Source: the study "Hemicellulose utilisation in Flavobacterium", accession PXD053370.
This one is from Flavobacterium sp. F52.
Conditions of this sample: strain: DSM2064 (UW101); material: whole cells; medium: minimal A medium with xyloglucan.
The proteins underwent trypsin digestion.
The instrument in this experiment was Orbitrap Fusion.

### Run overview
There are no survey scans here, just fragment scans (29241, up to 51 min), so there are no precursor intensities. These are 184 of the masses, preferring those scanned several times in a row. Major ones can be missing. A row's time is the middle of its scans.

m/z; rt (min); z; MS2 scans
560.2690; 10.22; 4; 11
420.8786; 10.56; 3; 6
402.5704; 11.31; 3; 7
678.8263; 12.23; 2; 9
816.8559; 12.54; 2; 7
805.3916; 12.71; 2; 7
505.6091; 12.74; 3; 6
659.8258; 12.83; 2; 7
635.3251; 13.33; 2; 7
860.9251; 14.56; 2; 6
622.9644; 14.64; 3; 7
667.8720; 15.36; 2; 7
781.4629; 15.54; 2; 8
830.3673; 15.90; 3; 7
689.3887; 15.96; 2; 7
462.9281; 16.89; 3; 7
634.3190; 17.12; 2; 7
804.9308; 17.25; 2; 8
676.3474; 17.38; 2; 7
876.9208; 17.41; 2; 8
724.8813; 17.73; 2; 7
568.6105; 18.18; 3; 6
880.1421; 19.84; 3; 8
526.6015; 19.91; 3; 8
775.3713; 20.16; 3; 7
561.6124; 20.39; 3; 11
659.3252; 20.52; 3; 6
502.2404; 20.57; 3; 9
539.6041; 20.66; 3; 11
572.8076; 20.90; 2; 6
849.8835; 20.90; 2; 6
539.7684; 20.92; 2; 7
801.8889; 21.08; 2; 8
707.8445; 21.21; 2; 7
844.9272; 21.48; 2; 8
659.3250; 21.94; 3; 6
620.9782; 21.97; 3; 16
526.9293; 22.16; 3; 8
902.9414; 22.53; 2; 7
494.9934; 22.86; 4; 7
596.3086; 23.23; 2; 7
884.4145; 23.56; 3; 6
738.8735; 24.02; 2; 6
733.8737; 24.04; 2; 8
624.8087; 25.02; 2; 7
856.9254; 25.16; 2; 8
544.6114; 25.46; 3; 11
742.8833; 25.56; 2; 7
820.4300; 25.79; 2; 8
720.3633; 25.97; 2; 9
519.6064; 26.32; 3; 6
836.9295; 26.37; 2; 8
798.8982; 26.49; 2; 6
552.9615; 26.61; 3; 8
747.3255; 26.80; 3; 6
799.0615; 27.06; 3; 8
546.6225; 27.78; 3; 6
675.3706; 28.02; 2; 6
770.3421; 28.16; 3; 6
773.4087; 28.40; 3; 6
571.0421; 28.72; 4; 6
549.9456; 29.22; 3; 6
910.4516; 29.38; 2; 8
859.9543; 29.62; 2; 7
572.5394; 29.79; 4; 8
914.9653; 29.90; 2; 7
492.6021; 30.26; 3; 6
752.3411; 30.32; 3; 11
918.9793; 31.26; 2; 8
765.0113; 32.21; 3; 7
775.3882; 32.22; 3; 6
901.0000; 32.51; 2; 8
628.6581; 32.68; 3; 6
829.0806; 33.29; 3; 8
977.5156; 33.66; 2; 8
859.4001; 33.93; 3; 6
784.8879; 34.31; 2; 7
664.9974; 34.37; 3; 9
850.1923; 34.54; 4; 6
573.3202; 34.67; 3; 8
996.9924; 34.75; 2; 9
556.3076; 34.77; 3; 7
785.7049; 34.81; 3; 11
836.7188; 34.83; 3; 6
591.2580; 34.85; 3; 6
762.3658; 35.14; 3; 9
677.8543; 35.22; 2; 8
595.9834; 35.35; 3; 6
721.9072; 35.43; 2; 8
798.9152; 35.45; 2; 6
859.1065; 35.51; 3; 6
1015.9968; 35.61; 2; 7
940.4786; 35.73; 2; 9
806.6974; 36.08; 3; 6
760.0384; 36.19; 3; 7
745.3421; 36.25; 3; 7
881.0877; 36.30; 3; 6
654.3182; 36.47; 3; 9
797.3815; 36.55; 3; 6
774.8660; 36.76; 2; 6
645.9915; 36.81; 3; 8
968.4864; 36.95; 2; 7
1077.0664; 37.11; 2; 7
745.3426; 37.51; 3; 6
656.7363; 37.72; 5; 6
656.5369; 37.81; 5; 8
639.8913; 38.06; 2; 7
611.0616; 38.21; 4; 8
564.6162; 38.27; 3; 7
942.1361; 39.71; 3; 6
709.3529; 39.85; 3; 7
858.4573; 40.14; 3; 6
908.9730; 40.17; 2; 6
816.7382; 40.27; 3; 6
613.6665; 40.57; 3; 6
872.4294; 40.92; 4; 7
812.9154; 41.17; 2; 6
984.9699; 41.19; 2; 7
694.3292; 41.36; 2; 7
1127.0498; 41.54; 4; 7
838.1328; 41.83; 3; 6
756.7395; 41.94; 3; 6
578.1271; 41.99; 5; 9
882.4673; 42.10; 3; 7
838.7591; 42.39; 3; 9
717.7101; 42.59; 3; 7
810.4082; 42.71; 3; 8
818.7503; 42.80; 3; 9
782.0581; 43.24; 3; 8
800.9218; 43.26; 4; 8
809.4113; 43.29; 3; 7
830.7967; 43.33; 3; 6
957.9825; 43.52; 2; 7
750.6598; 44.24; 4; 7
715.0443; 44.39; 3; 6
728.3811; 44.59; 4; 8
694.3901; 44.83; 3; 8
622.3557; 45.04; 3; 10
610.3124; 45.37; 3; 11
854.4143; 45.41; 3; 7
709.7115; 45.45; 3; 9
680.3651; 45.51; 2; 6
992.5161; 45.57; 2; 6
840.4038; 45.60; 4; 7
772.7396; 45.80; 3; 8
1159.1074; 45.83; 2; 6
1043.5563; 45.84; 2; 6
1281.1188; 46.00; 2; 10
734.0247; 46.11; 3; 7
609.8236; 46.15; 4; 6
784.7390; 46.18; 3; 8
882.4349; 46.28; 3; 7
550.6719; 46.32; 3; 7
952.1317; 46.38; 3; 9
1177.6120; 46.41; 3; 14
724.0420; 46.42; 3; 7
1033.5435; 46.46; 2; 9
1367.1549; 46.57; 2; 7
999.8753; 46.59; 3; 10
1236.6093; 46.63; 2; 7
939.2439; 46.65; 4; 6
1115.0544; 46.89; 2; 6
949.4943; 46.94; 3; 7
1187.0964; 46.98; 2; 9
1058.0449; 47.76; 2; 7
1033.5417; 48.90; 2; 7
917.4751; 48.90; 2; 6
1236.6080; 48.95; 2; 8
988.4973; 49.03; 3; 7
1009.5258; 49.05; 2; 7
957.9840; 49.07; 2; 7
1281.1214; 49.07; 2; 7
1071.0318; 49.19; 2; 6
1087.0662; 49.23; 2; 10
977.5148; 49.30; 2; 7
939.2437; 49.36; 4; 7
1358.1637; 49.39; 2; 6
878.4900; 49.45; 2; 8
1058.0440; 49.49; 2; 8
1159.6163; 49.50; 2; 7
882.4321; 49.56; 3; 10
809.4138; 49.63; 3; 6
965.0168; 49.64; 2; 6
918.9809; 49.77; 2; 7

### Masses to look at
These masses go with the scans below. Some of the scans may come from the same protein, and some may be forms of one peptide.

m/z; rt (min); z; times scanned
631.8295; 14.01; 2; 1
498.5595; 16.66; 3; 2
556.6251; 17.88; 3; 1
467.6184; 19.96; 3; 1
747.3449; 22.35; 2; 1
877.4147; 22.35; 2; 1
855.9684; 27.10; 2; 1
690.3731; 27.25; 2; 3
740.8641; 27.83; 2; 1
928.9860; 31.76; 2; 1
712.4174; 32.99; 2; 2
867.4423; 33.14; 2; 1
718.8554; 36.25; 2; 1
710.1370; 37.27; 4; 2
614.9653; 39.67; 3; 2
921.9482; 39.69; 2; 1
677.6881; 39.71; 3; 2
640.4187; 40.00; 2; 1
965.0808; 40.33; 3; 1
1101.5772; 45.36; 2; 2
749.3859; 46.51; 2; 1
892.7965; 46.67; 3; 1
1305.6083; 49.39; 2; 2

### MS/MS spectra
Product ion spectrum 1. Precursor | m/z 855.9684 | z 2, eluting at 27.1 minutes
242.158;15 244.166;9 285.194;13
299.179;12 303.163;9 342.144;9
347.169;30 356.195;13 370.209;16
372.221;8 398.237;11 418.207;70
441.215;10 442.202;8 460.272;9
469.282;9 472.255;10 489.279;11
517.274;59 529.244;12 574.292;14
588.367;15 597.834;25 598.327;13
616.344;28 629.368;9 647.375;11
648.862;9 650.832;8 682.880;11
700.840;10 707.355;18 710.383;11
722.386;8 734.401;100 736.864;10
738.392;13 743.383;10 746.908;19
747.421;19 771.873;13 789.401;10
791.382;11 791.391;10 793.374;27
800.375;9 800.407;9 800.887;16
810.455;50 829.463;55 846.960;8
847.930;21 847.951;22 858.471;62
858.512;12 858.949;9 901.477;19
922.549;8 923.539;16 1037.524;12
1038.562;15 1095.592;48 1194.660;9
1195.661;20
Peak labels: 347.169 b3 | 398.237 internal QAVV | 418.207 b4 | 489.279 a5 | 517.274 b5 | 597.834 y11^2+ | 598.327 b6-18 | 616.344 b6 | 647.375 y12^2+ | 682.880 y13^2+ | 738.392 y14-17^2+ | 746.908 y14^2+ | 810.455 y7 | 846.960 parent-18^2+ | 901.477 b9 | 923.539 y8 | 1038.562 y9 | 1095.592 y10 | 1194.660 y11
What it could be: {"AFQAVVGDLPQANKPR": 0.99}

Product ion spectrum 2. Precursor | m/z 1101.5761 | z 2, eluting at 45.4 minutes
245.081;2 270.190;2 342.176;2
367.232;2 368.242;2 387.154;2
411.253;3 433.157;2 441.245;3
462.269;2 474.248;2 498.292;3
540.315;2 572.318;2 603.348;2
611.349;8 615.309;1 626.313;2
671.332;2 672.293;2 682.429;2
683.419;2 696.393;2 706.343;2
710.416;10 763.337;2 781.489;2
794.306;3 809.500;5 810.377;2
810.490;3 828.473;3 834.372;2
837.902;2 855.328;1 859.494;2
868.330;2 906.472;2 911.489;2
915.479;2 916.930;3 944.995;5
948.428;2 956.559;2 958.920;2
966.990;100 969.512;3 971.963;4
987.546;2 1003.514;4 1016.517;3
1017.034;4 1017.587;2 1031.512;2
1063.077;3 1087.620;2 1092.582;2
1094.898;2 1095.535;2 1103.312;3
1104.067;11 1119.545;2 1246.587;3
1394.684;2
Peak labels: 367.232 b4 | 441.245 internal VPPF | 462.269 y4 | 540.315 internal PPFVV | 611.349 b6 | 682.429 a7 | 706.343 y6 | 710.416 b7 | 781.489 a8 | 809.500 b8 | 906.472 y8 | 956.559 b9 | 966.990 y17^2+ | 1003.514 y9 | 1016.517 y18^2+ | 1092.582 parent-18^2+ | 1246.587 y11
What it could be: {"LGVPPFVVFQDPSIEDMALK": 0.50, "LGVPPFVVFQDPSLEDMALK": 0.50}
The sequence fits with Ile and with Leu.
Source protein: DNA helicase RecQ (NU08_3019, A0A444VVT6, Flavobacterium anhuiense)

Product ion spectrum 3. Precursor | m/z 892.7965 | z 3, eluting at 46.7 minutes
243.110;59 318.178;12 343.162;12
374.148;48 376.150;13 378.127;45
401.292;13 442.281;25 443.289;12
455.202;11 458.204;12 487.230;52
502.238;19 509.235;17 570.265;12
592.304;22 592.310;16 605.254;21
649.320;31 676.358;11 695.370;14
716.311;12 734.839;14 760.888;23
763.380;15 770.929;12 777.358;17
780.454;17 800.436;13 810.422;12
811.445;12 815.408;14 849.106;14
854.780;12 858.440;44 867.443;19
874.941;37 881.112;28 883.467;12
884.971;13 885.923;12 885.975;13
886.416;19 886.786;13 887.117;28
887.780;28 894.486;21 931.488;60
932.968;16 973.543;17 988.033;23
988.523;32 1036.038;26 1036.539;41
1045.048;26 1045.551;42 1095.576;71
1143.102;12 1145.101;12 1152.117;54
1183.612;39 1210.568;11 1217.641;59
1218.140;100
Peak labels: 243.110 b2 | 374.148 b3 | 401.292 y3 | 487.230 b4 | 570.265 b5-18 | 695.370 y12^2+ | 760.888 y13^2+ | 810.422 y14^2+ | 815.408 b7 | 854.780 y22^3+ | 874.941 y15^2+ | 886.786 parent-18^3+ | 887.117 parent-17^3+ | 931.488 y16^2+ | 973.543 y8 | 988.033 y17^2+ | 1036.038 y18-18^2+ | 1036.539 y18-17^2+ | 1045.048 y18^2+ | 1045.551 y18^2+ 13C | 1095.576 y19^2+ | 1143.102 y20-18^2+ | 1152.117 y20^2+ | 1217.641 y21^2+ | 1218.140 y21^2+ 13C
What it could be: {"NQMLTNLLEVMSSELTNNKDLIR": 0.99}

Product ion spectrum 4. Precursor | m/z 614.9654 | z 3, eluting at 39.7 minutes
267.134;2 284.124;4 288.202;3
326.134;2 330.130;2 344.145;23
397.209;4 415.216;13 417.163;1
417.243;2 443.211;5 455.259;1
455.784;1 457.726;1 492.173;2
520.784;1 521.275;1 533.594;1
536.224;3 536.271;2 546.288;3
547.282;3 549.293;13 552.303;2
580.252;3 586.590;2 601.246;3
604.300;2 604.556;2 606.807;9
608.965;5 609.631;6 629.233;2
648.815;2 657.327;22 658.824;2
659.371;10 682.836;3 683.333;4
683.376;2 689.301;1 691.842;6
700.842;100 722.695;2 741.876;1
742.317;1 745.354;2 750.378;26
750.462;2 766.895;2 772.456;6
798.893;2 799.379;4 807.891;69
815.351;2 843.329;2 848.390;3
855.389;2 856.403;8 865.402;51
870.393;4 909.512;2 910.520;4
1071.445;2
Peak labels: 288.202 y2 | 326.134 b3-18 | 330.130 internal DDV | 344.145 b3 | 415.216 a4 | 417.163 internal DDVS | 417.243 y3 | 443.211 b4 | 455.259 y7^2+ | 520.784 y8^2+ | 536.224 b10^2+ | 546.288 y4 | 549.293 y9^2+ | 606.807 y10^2+ | 608.965 parent-18^3+ | 648.815 y11-17^2+ | 657.327 y11^2+ | 659.371 y5 | 691.842 y12-18^2+ | 700.842 y12^2+ | 750.378 y13^2+ | 772.456 y6 | 798.893 y14-18^2+ | 799.379 y14-17^2+ | 807.891 y14^2+ | 856.403 y15-18^2+ | 865.402 y15^2+ | 909.512 y7 | 1071.445 b10
What it could be: {"LDDVSTDGMHLIEEIR": 0.99}

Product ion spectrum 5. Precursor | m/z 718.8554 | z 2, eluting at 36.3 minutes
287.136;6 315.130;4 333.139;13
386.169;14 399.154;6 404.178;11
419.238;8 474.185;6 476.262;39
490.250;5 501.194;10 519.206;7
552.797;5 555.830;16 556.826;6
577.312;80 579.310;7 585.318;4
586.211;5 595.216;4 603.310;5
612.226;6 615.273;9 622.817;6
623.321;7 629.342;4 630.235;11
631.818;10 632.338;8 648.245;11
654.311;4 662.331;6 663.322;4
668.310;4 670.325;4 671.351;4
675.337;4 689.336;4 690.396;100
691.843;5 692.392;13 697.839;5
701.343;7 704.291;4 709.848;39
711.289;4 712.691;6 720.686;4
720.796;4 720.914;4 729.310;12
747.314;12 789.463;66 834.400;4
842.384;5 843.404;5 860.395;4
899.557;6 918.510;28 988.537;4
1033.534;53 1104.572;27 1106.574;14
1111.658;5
Peak labels: 315.130 b4-18 | 333.139 b4 | 386.169 b5-18 | 404.178 b5 | 419.238 y3 | 476.262 y4 | 501.194 b6-18 | 519.206 b6 | 552.797 y10^2+ | 577.312 y5 | 603.310 y11^2+ | 622.817 y12-18^2+ | 623.321 y12-18^2+ 13C | 630.235 b7-18 | 631.818 y12^2+ | 648.245 b7 | 675.337 y13^2+ | 690.396 y6 | 709.848 parent-18^2+ | 729.310 b8-18 | 747.314 b8 | 789.463 y7 | 842.384 b9-18 | 860.395 b9 | 918.510 y8 | 1033.534 y9 | 1104.572 y10
What it could be: {"SSGTADEVLTGMLR": 0.99}
Source protein: DNA helicase RecQ (NU08_3019, A0A444VVT6, Flavobacterium anhuiense)

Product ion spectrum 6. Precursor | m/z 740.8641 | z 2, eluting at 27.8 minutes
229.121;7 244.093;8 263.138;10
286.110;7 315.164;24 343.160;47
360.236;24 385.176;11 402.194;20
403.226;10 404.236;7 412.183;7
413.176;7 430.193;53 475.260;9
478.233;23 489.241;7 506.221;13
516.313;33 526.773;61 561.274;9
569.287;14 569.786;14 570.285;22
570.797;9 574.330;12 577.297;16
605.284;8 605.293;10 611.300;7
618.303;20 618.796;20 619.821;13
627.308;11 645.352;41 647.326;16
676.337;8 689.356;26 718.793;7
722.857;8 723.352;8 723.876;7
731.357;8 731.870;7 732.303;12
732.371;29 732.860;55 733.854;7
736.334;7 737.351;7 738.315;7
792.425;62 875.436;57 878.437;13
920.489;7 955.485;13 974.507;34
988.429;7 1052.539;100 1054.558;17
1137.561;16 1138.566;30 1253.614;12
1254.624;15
Peak labels: none
What it could be: no reliable match
Seems to contain ions of: GEGVYVWDVDGKR (2+, m/z 740.36): 244.093 b3 | 343.160 b4 | 360.236 y3 | 475.260 y4 | 506.221 b5 | 574.330 y5 | 605.293 b6 | 689.356 y6 | 875.436 y7 | 974.507 y8

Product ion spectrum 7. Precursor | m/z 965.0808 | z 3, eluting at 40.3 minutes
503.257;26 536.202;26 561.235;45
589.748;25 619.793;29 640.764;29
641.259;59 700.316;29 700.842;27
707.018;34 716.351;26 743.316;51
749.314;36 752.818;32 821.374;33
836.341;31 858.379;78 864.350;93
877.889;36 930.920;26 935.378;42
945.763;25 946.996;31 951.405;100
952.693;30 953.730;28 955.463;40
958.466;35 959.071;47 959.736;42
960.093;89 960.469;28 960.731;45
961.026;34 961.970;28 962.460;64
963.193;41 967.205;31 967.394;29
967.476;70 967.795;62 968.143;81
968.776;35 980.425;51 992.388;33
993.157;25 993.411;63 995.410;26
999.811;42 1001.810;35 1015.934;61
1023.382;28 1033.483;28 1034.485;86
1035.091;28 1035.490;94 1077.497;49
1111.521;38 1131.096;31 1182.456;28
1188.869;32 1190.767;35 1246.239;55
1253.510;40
Peak labels: 503.257 y4 | 561.235 y10^2+ | 589.748 y11^2+ | 749.314 y6 | 858.379 b14^2+ | 864.350 y7 | 877.889 b15-18^2+ | 935.378 y8 | 951.405 b16^2+ | 959.071 parent-18^3+ | 1253.510 b22^2+
What it could be: {"FLLHYFGEEFDSETGEGADMDDNVR": 0.90}
Source protein: DNA helicase RecQ (NU08_3019, A0A444VVT6, Flavobacterium anhuiense)

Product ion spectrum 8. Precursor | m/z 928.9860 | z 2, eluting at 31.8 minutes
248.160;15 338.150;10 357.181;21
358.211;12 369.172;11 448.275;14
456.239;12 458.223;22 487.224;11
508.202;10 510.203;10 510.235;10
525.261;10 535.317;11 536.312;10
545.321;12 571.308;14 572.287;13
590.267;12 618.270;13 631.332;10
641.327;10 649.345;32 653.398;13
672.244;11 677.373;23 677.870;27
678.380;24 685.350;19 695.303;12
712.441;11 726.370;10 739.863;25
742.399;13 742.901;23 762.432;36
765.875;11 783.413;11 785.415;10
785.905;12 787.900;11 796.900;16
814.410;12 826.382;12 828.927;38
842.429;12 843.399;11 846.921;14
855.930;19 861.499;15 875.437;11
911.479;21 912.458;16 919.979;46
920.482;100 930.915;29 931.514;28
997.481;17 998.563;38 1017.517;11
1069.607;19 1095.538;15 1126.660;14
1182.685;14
Peak labels: 248.160 y2 | 357.181 b4-18 | 448.275 y4 | 535.317 y5 | 618.270 b6 | 631.332 y6-18 | 649.345 y6 | 677.373 y13^2+ | 677.870 y13^2+ 13C | 739.863 b15-18^2+ | 762.432 y7 | 785.415 y15^2+ | 796.900 b16-17^2+ | 828.927 y16^2+ | 846.921 b17-18^2+ | 855.930 b17^2+ | 861.499 y8 | 919.979 parent-18^2+ | 920.482 parent-17^2+ | 998.563 y9 | 1069.607 y10 | 1095.538 b11 | 1182.685 y11
What it could be: {"SLSSENGIAHVLNSSLTK": 0.99}
Source protein: DNA helicase RecQ (NU08_3019, A0A444VVT6, Flavobacterium anhuiense)

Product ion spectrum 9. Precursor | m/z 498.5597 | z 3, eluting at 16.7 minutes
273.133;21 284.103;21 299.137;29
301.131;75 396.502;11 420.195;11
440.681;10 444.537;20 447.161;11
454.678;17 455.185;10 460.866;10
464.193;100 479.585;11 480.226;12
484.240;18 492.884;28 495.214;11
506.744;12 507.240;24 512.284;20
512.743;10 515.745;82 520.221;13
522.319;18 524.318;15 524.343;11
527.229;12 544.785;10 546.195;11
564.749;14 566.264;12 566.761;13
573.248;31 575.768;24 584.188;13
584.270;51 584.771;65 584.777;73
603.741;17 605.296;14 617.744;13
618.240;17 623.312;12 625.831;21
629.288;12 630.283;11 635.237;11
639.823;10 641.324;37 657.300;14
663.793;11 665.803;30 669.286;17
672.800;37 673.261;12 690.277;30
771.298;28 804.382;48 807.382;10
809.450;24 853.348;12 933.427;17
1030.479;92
Peak labels: 273.133 internal YH-28 | 299.137 a2 | 301.131 internal YH | 464.193 b3 | 492.884 parent-17^3+ | 495.214 internal EDHL | 506.744 y8-18^2+ | 507.240 y8-17^2+ | 512.284 y4 | 515.745 y8^2+ | 575.768 y9-17^2+ | 584.270 y9^2+ | 584.771 y9^2+ 13C | 584.777 y9^2+ 13C | 617.744 b9^2+ | 623.312 y5-18 | 641.324 y5 | 657.300 y10-17^2+ | 665.803 y10^2+ | 690.277 b5 | 804.382 y6 | 853.348 b6 | 933.427 y7 | 1030.479 y8
What it could be: {"YYHPEYEDHLK": 0.99}

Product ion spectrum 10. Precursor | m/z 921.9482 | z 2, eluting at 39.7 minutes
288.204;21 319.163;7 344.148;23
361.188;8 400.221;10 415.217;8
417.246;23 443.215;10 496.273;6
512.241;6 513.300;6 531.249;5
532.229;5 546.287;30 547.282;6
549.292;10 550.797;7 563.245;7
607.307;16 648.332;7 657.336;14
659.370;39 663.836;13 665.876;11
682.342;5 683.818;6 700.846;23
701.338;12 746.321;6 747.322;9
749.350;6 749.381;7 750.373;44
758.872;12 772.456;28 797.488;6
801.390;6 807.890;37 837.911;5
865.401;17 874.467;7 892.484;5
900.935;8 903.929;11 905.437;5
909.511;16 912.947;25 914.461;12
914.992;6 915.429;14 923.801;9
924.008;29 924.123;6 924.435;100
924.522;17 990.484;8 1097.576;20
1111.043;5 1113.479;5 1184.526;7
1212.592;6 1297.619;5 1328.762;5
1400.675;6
The same neutral mass as scan 4, at another charge and at about the same time. Shared peaks include that scan's y6, y7, y9^2+, y11^2+, y12^2+, y13^2+, y14^2+ and y15^2+.
Peak labels: 288.204 y2 | 344.148 b3 | 400.221 y3-17 | 415.217 a4 | 417.246 y3 | 443.215 b4 | 512.241 b5-18 | 546.287 y4 | 549.292 y9^2+ | 648.332 y11-18^2+ | 657.336 y11^2+ | 659.370 y5 | 700.846 y12^2+ | 746.321 b7 | 750.373 y13^2+ | 772.456 y6 | 807.890 y14^2+ | 865.401 y15^2+ | 892.484 y7-17 | 909.511 y7 | 912.947 parent-18^2+ | 1097.576 y9 | 1184.526 b11 | 1212.592 y10 | 1297.619 b12 | 1400.675 y12
What it could be: {"LDDVSTDGMHLIEEIR": 0.99}

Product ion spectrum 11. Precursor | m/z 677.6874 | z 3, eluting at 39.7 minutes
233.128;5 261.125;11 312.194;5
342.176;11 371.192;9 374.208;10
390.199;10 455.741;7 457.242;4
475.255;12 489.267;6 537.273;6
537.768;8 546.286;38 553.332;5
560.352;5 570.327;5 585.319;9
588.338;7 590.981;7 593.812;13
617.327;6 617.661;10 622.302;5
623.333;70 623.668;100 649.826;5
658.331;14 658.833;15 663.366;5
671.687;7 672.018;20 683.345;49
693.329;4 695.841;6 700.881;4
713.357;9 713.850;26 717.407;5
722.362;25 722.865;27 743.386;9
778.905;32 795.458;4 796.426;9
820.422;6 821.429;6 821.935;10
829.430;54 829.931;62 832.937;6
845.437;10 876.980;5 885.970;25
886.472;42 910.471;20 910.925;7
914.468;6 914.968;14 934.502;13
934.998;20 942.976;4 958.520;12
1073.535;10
Peak labels: 233.128 a2 | 261.125 b2 | 342.176 y7^2+ | 371.192 internal IQE | 374.208 b3 | 390.199 y4 | 455.741 y9^2+ | 457.242 b4-18 | 475.255 b4 | 489.267 y5 | 537.273 y10^2+ | 546.286 y6 | 553.332 internal PITIQ | 570.327 b5-18 | 588.338 b5 | 590.981 y16^3+ | 593.812 y11^2+ | 623.333 y17^3+ | 623.668 y17^3+ 13C | 649.826 y12-17^2+ | 658.331 y12^2+ | 658.833 y12^2+ 13C | 671.687 parent-18^3+ | 672.018 parent-17^3+ | 683.345 y7 | 713.357 y13-18^2+ | 713.850 y13-17^2+ | 722.362 y13^2+ | 722.865 y13^2+ 13C | 743.386 b12^2+ | 778.905 y14^2+ | 796.426 y8 | 820.422 y15-18^2+ | 821.429 b14^2+ | 821.935 b14^2+ 13C | 829.430 y15^2+ | 829.931 y15^2+ 13C | 845.437 b7 | 885.970 y16^2+ | 886.472 y16^2+ 13C | 910.471 y9 | 914.468 b16^2+ | 934.502 y17^2+ | 934.998 y17^2+ 13C | 942.976 b17^2+ | 958.520 b8 | 1073.535 y10
What it could be: {"YPITIQELYNIHGVGEGK": 0.50, "YPITLQELYNIHGVGEGK": 0.50}
The sequence fits with Ile and with Leu.
Source protein: DNA helicase RecQ (NU08_3019, A0A444VVT6, Flavobacterium anhuiense)

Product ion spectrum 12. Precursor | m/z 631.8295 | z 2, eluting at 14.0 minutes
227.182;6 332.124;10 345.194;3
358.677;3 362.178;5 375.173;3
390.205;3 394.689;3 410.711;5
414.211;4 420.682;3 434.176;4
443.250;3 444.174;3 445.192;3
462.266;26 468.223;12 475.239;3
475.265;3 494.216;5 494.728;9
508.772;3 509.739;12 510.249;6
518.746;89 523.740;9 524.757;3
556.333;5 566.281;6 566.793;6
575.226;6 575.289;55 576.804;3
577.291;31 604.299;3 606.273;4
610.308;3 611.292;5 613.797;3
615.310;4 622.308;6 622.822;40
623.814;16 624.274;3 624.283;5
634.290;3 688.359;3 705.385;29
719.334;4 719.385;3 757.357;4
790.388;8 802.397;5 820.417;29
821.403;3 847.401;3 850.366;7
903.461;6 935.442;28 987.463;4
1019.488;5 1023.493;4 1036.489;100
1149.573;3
Peak labels: 410.711 y7^2+ | 443.250 b4 | 445.192 internal ITDD | 462.266 y4 | 468.223 y8^2+ | 509.739 y9-18^2+ | 518.746 y9^2+ | 566.281 y10-18^2+ | 575.289 y10^2+ | 577.291 y5 | 622.822 parent-18^2+ | 688.359 y6-17 | 705.385 y6 | 802.397 y7-18 | 820.417 y7 | 935.442 y8 | 1036.489 y9 | 1149.573 y10
What it could be: {"IITDDKDSSIR": 0.99}

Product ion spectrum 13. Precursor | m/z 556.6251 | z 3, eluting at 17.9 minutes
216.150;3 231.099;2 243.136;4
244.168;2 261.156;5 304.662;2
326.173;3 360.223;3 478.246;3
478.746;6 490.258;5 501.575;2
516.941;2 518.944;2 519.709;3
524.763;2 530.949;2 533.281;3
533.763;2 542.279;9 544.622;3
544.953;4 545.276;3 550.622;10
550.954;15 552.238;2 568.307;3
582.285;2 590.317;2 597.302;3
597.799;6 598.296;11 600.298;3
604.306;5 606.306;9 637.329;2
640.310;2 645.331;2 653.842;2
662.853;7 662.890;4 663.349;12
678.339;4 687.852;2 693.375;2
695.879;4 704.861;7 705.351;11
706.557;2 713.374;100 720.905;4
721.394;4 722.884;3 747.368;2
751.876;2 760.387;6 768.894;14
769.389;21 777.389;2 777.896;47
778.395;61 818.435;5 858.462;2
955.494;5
Peak labels: 231.099 internal ET | 243.136 b2 | 261.156 y2 | 326.173 b3-18 | 478.246 y8^2+ | 490.258 y4 | 533.281 y9-18^2+ | 533.763 y9-17^2+ | 542.279 y9^2+ | 550.622 parent-18^3+ | 550.954 parent-17^3+ | 568.307 b5-17 | 597.302 y10-18^2+ | 597.799 y10-17^2+ | 604.306 y5 | 606.306 y10^2+ | 653.842 y11-18^2+ | 662.853 y11^2+ | 704.861 y12-17^2+ | 705.351 y6 | 713.374 b6 | 768.894 y13-18^2+ | 769.389 y13-17^2+ | 777.896 y13^2+ | 778.395 y13^2+ 13C | 818.435 y7 | 955.494 y8
What it could be: {"IETLQQHLTNTQNK": 0.99}

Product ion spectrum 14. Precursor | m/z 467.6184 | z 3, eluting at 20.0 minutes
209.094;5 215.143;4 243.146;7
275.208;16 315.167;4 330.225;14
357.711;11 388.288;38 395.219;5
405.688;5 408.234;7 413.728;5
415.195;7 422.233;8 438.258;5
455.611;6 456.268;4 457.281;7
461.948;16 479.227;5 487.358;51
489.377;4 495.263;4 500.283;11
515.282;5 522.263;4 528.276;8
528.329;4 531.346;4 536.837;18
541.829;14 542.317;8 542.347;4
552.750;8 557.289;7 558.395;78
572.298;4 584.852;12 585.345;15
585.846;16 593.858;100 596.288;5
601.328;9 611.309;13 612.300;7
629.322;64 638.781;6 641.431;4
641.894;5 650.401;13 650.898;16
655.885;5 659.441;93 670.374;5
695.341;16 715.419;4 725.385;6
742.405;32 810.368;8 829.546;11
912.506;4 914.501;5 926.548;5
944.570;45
Peak labels: 275.208 y2 | 315.167 b6^2+ | 330.225 y6^2+ | 422.233 b8^2+ | 461.948 parent-17^3+ | 515.282 b5 | 558.395 y5 | 601.328 a6 | 611.309 b6-18 | 612.300 b6-17 | 629.322 b6 | 641.431 y6-18 | 659.441 y6 | 725.385 b7-17 | 742.405 b7
What it could be: {"ISKGENLTVIAKK": 0.90}

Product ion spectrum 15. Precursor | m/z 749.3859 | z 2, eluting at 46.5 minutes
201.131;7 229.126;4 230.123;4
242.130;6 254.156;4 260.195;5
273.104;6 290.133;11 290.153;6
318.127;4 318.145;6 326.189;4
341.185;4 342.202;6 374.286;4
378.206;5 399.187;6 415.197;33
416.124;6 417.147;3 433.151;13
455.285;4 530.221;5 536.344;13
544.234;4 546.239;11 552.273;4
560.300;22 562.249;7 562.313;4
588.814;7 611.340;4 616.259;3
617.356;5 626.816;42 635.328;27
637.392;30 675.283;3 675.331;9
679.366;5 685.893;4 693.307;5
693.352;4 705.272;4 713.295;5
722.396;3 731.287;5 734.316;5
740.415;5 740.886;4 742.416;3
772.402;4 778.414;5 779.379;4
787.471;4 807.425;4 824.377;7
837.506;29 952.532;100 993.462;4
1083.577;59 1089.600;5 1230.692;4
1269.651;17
Peak labels: 260.195 y2 | 290.133 internal WM-28 | 318.127 internal WM | 415.197 b3 | 433.151 internal WMD | 536.344 y4 | 546.239 b4 | 626.816 y10-17^2+ | 635.328 y10^2+ | 637.392 y5 | 837.506 y7 | 952.532 y8 | 1083.577 y9 | 1269.651 y10
What it could be: {"DIWMDSITYLLK": 0.99}

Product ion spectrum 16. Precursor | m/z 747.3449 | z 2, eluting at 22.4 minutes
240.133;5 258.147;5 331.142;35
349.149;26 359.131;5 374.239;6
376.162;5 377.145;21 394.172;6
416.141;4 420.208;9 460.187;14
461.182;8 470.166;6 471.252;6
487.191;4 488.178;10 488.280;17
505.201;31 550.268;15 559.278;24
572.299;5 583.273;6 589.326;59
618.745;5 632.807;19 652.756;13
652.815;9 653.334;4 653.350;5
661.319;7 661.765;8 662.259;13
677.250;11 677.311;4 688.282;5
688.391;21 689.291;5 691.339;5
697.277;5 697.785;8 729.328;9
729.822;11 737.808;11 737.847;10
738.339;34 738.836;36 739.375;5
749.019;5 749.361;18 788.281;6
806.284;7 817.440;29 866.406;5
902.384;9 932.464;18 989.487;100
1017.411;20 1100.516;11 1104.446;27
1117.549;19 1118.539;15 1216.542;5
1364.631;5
Peak labels: 349.149 a4 | 359.131 b4-18 | 374.239 y3 | 377.145 b4 | 471.252 y4-17 | 487.191 b5-18 | 488.178 b5-17 | 488.280 y4 | 505.201 b5 | 550.268 y10-18^2+ | 559.278 y10^2+ | 572.299 y5-17 | 589.326 y5 | 632.807 y11^2+ | 652.815 y12-17^2+ | 661.319 y12^2+ | 677.250 b7 | 688.391 y6 | 738.339 parent-18^2+ | 738.836 parent-17^2+ | 788.281 b8-18 | 806.284 b8 | 817.440 y7 | 932.464 y8 | 989.487 y9 | 1100.516 y10-17 | 1117.549 y10
What it could be: {"GDGFQGDEVTNNIK": 0.99}

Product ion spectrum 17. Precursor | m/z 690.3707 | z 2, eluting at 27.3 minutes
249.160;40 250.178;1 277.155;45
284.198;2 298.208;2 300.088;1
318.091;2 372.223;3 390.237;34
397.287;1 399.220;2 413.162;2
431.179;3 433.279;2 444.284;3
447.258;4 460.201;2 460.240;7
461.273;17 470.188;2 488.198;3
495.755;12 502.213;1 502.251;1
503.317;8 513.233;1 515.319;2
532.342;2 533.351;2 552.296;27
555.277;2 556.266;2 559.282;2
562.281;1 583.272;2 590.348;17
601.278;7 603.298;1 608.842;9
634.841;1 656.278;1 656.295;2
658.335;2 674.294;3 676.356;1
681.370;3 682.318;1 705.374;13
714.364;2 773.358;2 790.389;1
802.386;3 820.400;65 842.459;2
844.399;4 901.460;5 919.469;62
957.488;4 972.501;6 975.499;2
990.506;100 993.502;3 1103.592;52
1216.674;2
Peak labels: 249.160 a2 | 277.155 b2 | 284.198 internal IAV | 318.091 internal DDS | 372.223 b3-18 | 390.237 b3 | 399.220 internal IAVD | 431.179 internal DDSL | 433.279 a4 | 460.240 y8^2+ | 461.273 b4 | 495.755 y9^2+ | 503.317 y4 | 552.296 y10^2+ | 590.348 y5 | 608.842 y11^2+ | 681.370 parent-18^2+ | 705.374 y6 | 790.389 b7 | 802.386 y7-18 | 820.400 y7 | 901.460 y8-18 | 919.469 y8 | 972.501 b9-18 | 990.506 b9 | 1103.592 y10 | 1216.674 y11
What it could be: {"YLIAVDDSLKDK": 0.99}

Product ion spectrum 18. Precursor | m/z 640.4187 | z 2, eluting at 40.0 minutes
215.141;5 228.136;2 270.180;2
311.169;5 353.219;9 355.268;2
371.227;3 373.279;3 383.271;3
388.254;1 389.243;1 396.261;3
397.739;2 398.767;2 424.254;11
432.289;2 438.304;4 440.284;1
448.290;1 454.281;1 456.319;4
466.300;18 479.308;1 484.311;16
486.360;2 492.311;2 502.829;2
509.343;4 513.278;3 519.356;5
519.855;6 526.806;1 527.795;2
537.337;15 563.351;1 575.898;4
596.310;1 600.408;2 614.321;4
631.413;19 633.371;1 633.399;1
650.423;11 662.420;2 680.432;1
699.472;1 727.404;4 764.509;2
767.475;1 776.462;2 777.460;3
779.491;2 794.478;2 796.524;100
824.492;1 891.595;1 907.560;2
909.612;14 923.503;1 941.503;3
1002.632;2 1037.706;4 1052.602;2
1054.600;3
Peak labels: 215.141 a2 | 228.136 internal NI | 311.169 internal PVN | 353.219 b3-18 | 355.268 y3-18 | 371.227 b3 | 373.279 y3 | 397.739 b7^2+ | 398.767 y7^2+ | 424.254 internal IPVN | 438.304 internal KIPV | 440.284 internal VNIL | 454.281 b8^2+ | 456.319 a4 | 466.300 b4-18 | 484.311 b4 | 486.360 y4 | 519.356 y9^2+ | 519.855 y9^2+ 13C | 537.337 internal PVNIL | 563.351 b5-18 | 575.898 y10^2+ | 600.408 y5 | 631.413 parent-18^2+ | 650.423 internal PVNILL | 662.420 b6-18 | 680.432 b6 | 699.472 y6 | 776.462 b7-18 | 779.491 y7-17 | 794.478 b7 | 796.524 y7 | 907.560 b8 | 909.612 y8 | 1002.632 b9-18 | 1037.706 y9
What it could be: {"EIKIPVNILLK": 0.99}

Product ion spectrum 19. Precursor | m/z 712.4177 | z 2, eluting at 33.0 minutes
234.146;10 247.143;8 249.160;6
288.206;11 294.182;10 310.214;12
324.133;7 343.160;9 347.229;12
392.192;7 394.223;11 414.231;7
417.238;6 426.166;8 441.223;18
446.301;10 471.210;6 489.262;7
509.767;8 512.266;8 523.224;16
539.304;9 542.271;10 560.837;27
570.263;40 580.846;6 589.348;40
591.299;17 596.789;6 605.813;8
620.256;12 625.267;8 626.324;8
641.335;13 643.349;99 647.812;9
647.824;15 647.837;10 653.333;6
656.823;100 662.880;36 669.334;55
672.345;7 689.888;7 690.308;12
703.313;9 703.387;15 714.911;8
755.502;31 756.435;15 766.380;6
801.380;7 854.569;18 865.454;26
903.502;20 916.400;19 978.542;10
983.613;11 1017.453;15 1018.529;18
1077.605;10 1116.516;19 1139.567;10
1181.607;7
Peak labels: 234.146 y2 | 247.143 b2 | 310.214 internal PVI | 347.229 y3 | 441.223 b4 | 446.301 y4 | 539.304 b10^2+ | 542.271 a5 | 560.837 y10^2+ | 570.263 b5 | 589.348 y11^2+ | 641.335 a6 | 662.880 y12^2+ | 669.334 b6 | 755.502 y7 | 766.380 b7 | 854.569 y8 | 865.454 b8 | 978.542 b9 | 983.613 y9 | 1077.605 b10
What it could be: {"VFGHEVPVIVLSK": 0.99}
Likely interfering peptide: MLYDFLPENKR (2+, m/z 713.36): 523.224 b4 | 643.349 y5 | 756.435 y6 | 903.502 y7 | 1018.529 y8

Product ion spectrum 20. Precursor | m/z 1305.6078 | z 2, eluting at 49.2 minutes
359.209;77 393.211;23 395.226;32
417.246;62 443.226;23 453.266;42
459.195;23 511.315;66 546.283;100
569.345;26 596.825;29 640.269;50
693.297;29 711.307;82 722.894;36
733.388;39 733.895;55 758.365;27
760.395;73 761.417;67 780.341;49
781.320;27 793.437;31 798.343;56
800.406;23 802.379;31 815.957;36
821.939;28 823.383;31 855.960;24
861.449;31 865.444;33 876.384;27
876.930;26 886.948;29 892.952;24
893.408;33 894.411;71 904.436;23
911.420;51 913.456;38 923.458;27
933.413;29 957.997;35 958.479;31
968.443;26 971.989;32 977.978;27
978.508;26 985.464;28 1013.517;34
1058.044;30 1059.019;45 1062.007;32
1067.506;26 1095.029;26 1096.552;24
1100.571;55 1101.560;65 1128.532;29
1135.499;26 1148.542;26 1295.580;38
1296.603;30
Peak labels: 459.195 b4-18 | 546.283 y5 | 640.269 b5 | 693.297 b6-18 | 711.307 b6 | 798.343 b7 | 893.408 b8-18 | 911.420 b8 | 968.443 b9 | 1067.506 y19^2+ | 1100.571 y10 | 1296.603 parent-18^2+
What it could be: {"NNTFYASLGYYTDPGWTIADNVK": 0.90}

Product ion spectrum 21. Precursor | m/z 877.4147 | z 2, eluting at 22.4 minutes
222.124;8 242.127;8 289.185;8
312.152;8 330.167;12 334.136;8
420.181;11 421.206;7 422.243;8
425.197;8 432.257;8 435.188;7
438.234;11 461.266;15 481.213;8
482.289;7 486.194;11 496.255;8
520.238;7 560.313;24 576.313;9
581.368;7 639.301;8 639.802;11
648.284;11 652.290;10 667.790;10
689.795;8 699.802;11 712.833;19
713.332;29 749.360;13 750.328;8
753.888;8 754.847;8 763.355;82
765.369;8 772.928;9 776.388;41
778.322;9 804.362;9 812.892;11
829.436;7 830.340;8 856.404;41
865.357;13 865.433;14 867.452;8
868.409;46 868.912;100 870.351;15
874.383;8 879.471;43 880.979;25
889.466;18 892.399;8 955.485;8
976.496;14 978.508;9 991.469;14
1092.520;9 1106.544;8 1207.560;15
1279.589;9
Peak labels: 312.152 b3-18 | 330.167 b3 | 334.136 internal FAD | 432.257 y3 | 435.188 internal TFAD | 560.313 y4 | 639.301 y11^2+ | 639.802 y11^2+ 13C | 712.833 y12^2+ | 713.332 y12^2+ 13C | 750.328 a7 | 754.847 y13-17^2+ | 763.355 y13^2+ | 776.388 y6 | 778.322 b7 | 812.892 y14^2+ | 865.357 b8 | 868.409 parent-18^2+ | 868.912 parent-17^2+ | 889.466 y7 | 976.496 y8
What it could be: {"EVTFADDSITDQKER": 0.99}
Source protein: Methyltransferase type 11 (NU08_1455, A0A444W264, Flavobacterium anhuiense)

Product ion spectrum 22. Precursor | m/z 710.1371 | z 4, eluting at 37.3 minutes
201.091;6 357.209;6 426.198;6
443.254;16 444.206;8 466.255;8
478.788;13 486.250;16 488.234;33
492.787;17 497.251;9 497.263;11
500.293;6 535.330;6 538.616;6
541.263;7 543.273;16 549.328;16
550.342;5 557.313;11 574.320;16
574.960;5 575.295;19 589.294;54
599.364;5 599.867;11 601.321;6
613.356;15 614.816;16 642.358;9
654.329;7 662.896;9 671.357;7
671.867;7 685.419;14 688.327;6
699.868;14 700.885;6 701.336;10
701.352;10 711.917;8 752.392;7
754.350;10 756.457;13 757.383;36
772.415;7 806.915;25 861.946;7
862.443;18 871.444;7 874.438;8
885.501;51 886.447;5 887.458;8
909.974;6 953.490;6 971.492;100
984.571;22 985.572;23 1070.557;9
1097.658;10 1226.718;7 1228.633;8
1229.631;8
Peak labels: 357.209 internal KVE | 443.254 b8^2+ | 486.250 y9^2+ | 492.787 b9^2+ | 497.251 internal VPYH | 549.328 b10^2+ | 574.320 y6 | 613.356 b11^2+ | 614.816 y12^2+ | 662.896 b12^2+ | 671.357 y13^2+ | 685.419 b6 | 699.868 y14^2+ | 756.457 b7 | 757.383 y15^2+ | 806.915 y16^2+ | 861.946 y17-18^2+ | 862.443 y17-17^2+ | 874.438 y8 | 885.501 b8 | 953.490 y9-18 | 971.492 y9 | 984.571 b9 | 985.572 b9 13C | 1070.557 y10 | 1097.658 b10 | 1228.633 y12 | 1229.631 y12 13C
What it could be: {"KKVESIAEVLQVN[Deamidated]GISAVPYHAGLDAK": 0.99}
Source protein: DNA helicase RecQ (NU08_3019, A0A444VVT6, Flavobacterium anhuiense)

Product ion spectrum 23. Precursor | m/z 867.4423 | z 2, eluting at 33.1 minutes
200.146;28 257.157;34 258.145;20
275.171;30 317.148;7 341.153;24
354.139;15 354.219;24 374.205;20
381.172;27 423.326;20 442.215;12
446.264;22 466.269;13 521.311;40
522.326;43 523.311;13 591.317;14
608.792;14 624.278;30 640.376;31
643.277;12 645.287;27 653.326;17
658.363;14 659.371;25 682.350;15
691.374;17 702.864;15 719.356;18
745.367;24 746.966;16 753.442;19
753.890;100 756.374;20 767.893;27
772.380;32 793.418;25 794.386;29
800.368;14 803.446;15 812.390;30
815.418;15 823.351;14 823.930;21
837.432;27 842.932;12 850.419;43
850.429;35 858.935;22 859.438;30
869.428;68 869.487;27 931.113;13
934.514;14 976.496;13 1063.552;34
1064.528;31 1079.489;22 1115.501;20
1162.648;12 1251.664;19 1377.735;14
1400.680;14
Peak labels: 258.145 y2-17 | 275.171 y2 | 521.311 y4 | 653.326 b6-18 | 658.363 y5 | 745.367 y12-17^2+ | 753.890 y12^2+ | 772.380 a7 | 794.386 b13^2+ | 800.368 b7 | 858.935 parent-17^2+ | 859.438 parent-17^2+ 13C | 934.514 y7 | 1063.552 y8 | 1162.648 y9 | 1377.735 y11
What it could be: {"NIEQSVEYIHFVQK": 0.99}

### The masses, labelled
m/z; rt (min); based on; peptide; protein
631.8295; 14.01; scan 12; IITDDKDSSIR; -
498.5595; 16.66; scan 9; YYHPEYEDHLK; -
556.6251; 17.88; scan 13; IETLQQHLTNTQNK; -
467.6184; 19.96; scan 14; ISKGENLTVIAKK; -
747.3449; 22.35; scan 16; GDGFQGDEVTNNIK; -
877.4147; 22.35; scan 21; EVTFADDSITDQKER; Methyltransferase type 11 (A0A444W264)
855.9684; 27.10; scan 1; AFQAVVGDLPQANKPR; -
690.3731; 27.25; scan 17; YLIAVDDSLKDK; -
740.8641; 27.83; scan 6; not assigned; -
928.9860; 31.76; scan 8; SLSSENGIAHVLNSSLTK; DNA helicase RecQ (A0A444VVT6)
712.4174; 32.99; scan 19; VFGHEVPVIVLSK; -
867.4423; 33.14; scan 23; NIEQSVEYIHFVQK; -
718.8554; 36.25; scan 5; SSGTADEVLTGMLR; DNA helicase RecQ (A0A444VVT6)
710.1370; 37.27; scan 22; KKVESIAEVLQVN[Deamidated]GISAVPYHAGLDAK; DNA helicase RecQ (A0A444VVT6)
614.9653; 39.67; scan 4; LDDVSTDGMHLIEEIR; -
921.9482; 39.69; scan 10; LDDVSTDGMHLIEEIR; -
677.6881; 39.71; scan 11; YPITIQELYNIHGVGEGK (I or L uncertain); DNA helicase RecQ (A0A444VVT6)
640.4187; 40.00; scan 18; EIKIPVNILLK; -
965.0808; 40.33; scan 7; FLLHYFGEEFDSETGEGADMDDNVR; DNA helicase RecQ (A0A444VVT6)
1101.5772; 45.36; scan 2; LGVPPFVVFQDPSIEDMALK (I or L uncertain); DNA helicase RecQ (A0A444VVT6)
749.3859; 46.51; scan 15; DIWMDSITYLLK; -
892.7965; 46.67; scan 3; NQMLTNLLEVMSSELTNNKDLIR; -
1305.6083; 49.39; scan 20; NNTFYASLGYYTDPGWTIADNVK; -

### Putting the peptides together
- Scans 2, 5, 7, 8, 11 and 22: 6 peptides of DNA helicase RecQ (NU08_3019, A0A444VVT6, Flavobacterium anhuiense). These scans cover residues 82-99, 246-272, 382-406, 532-545 and 555-592 of its 731 residues.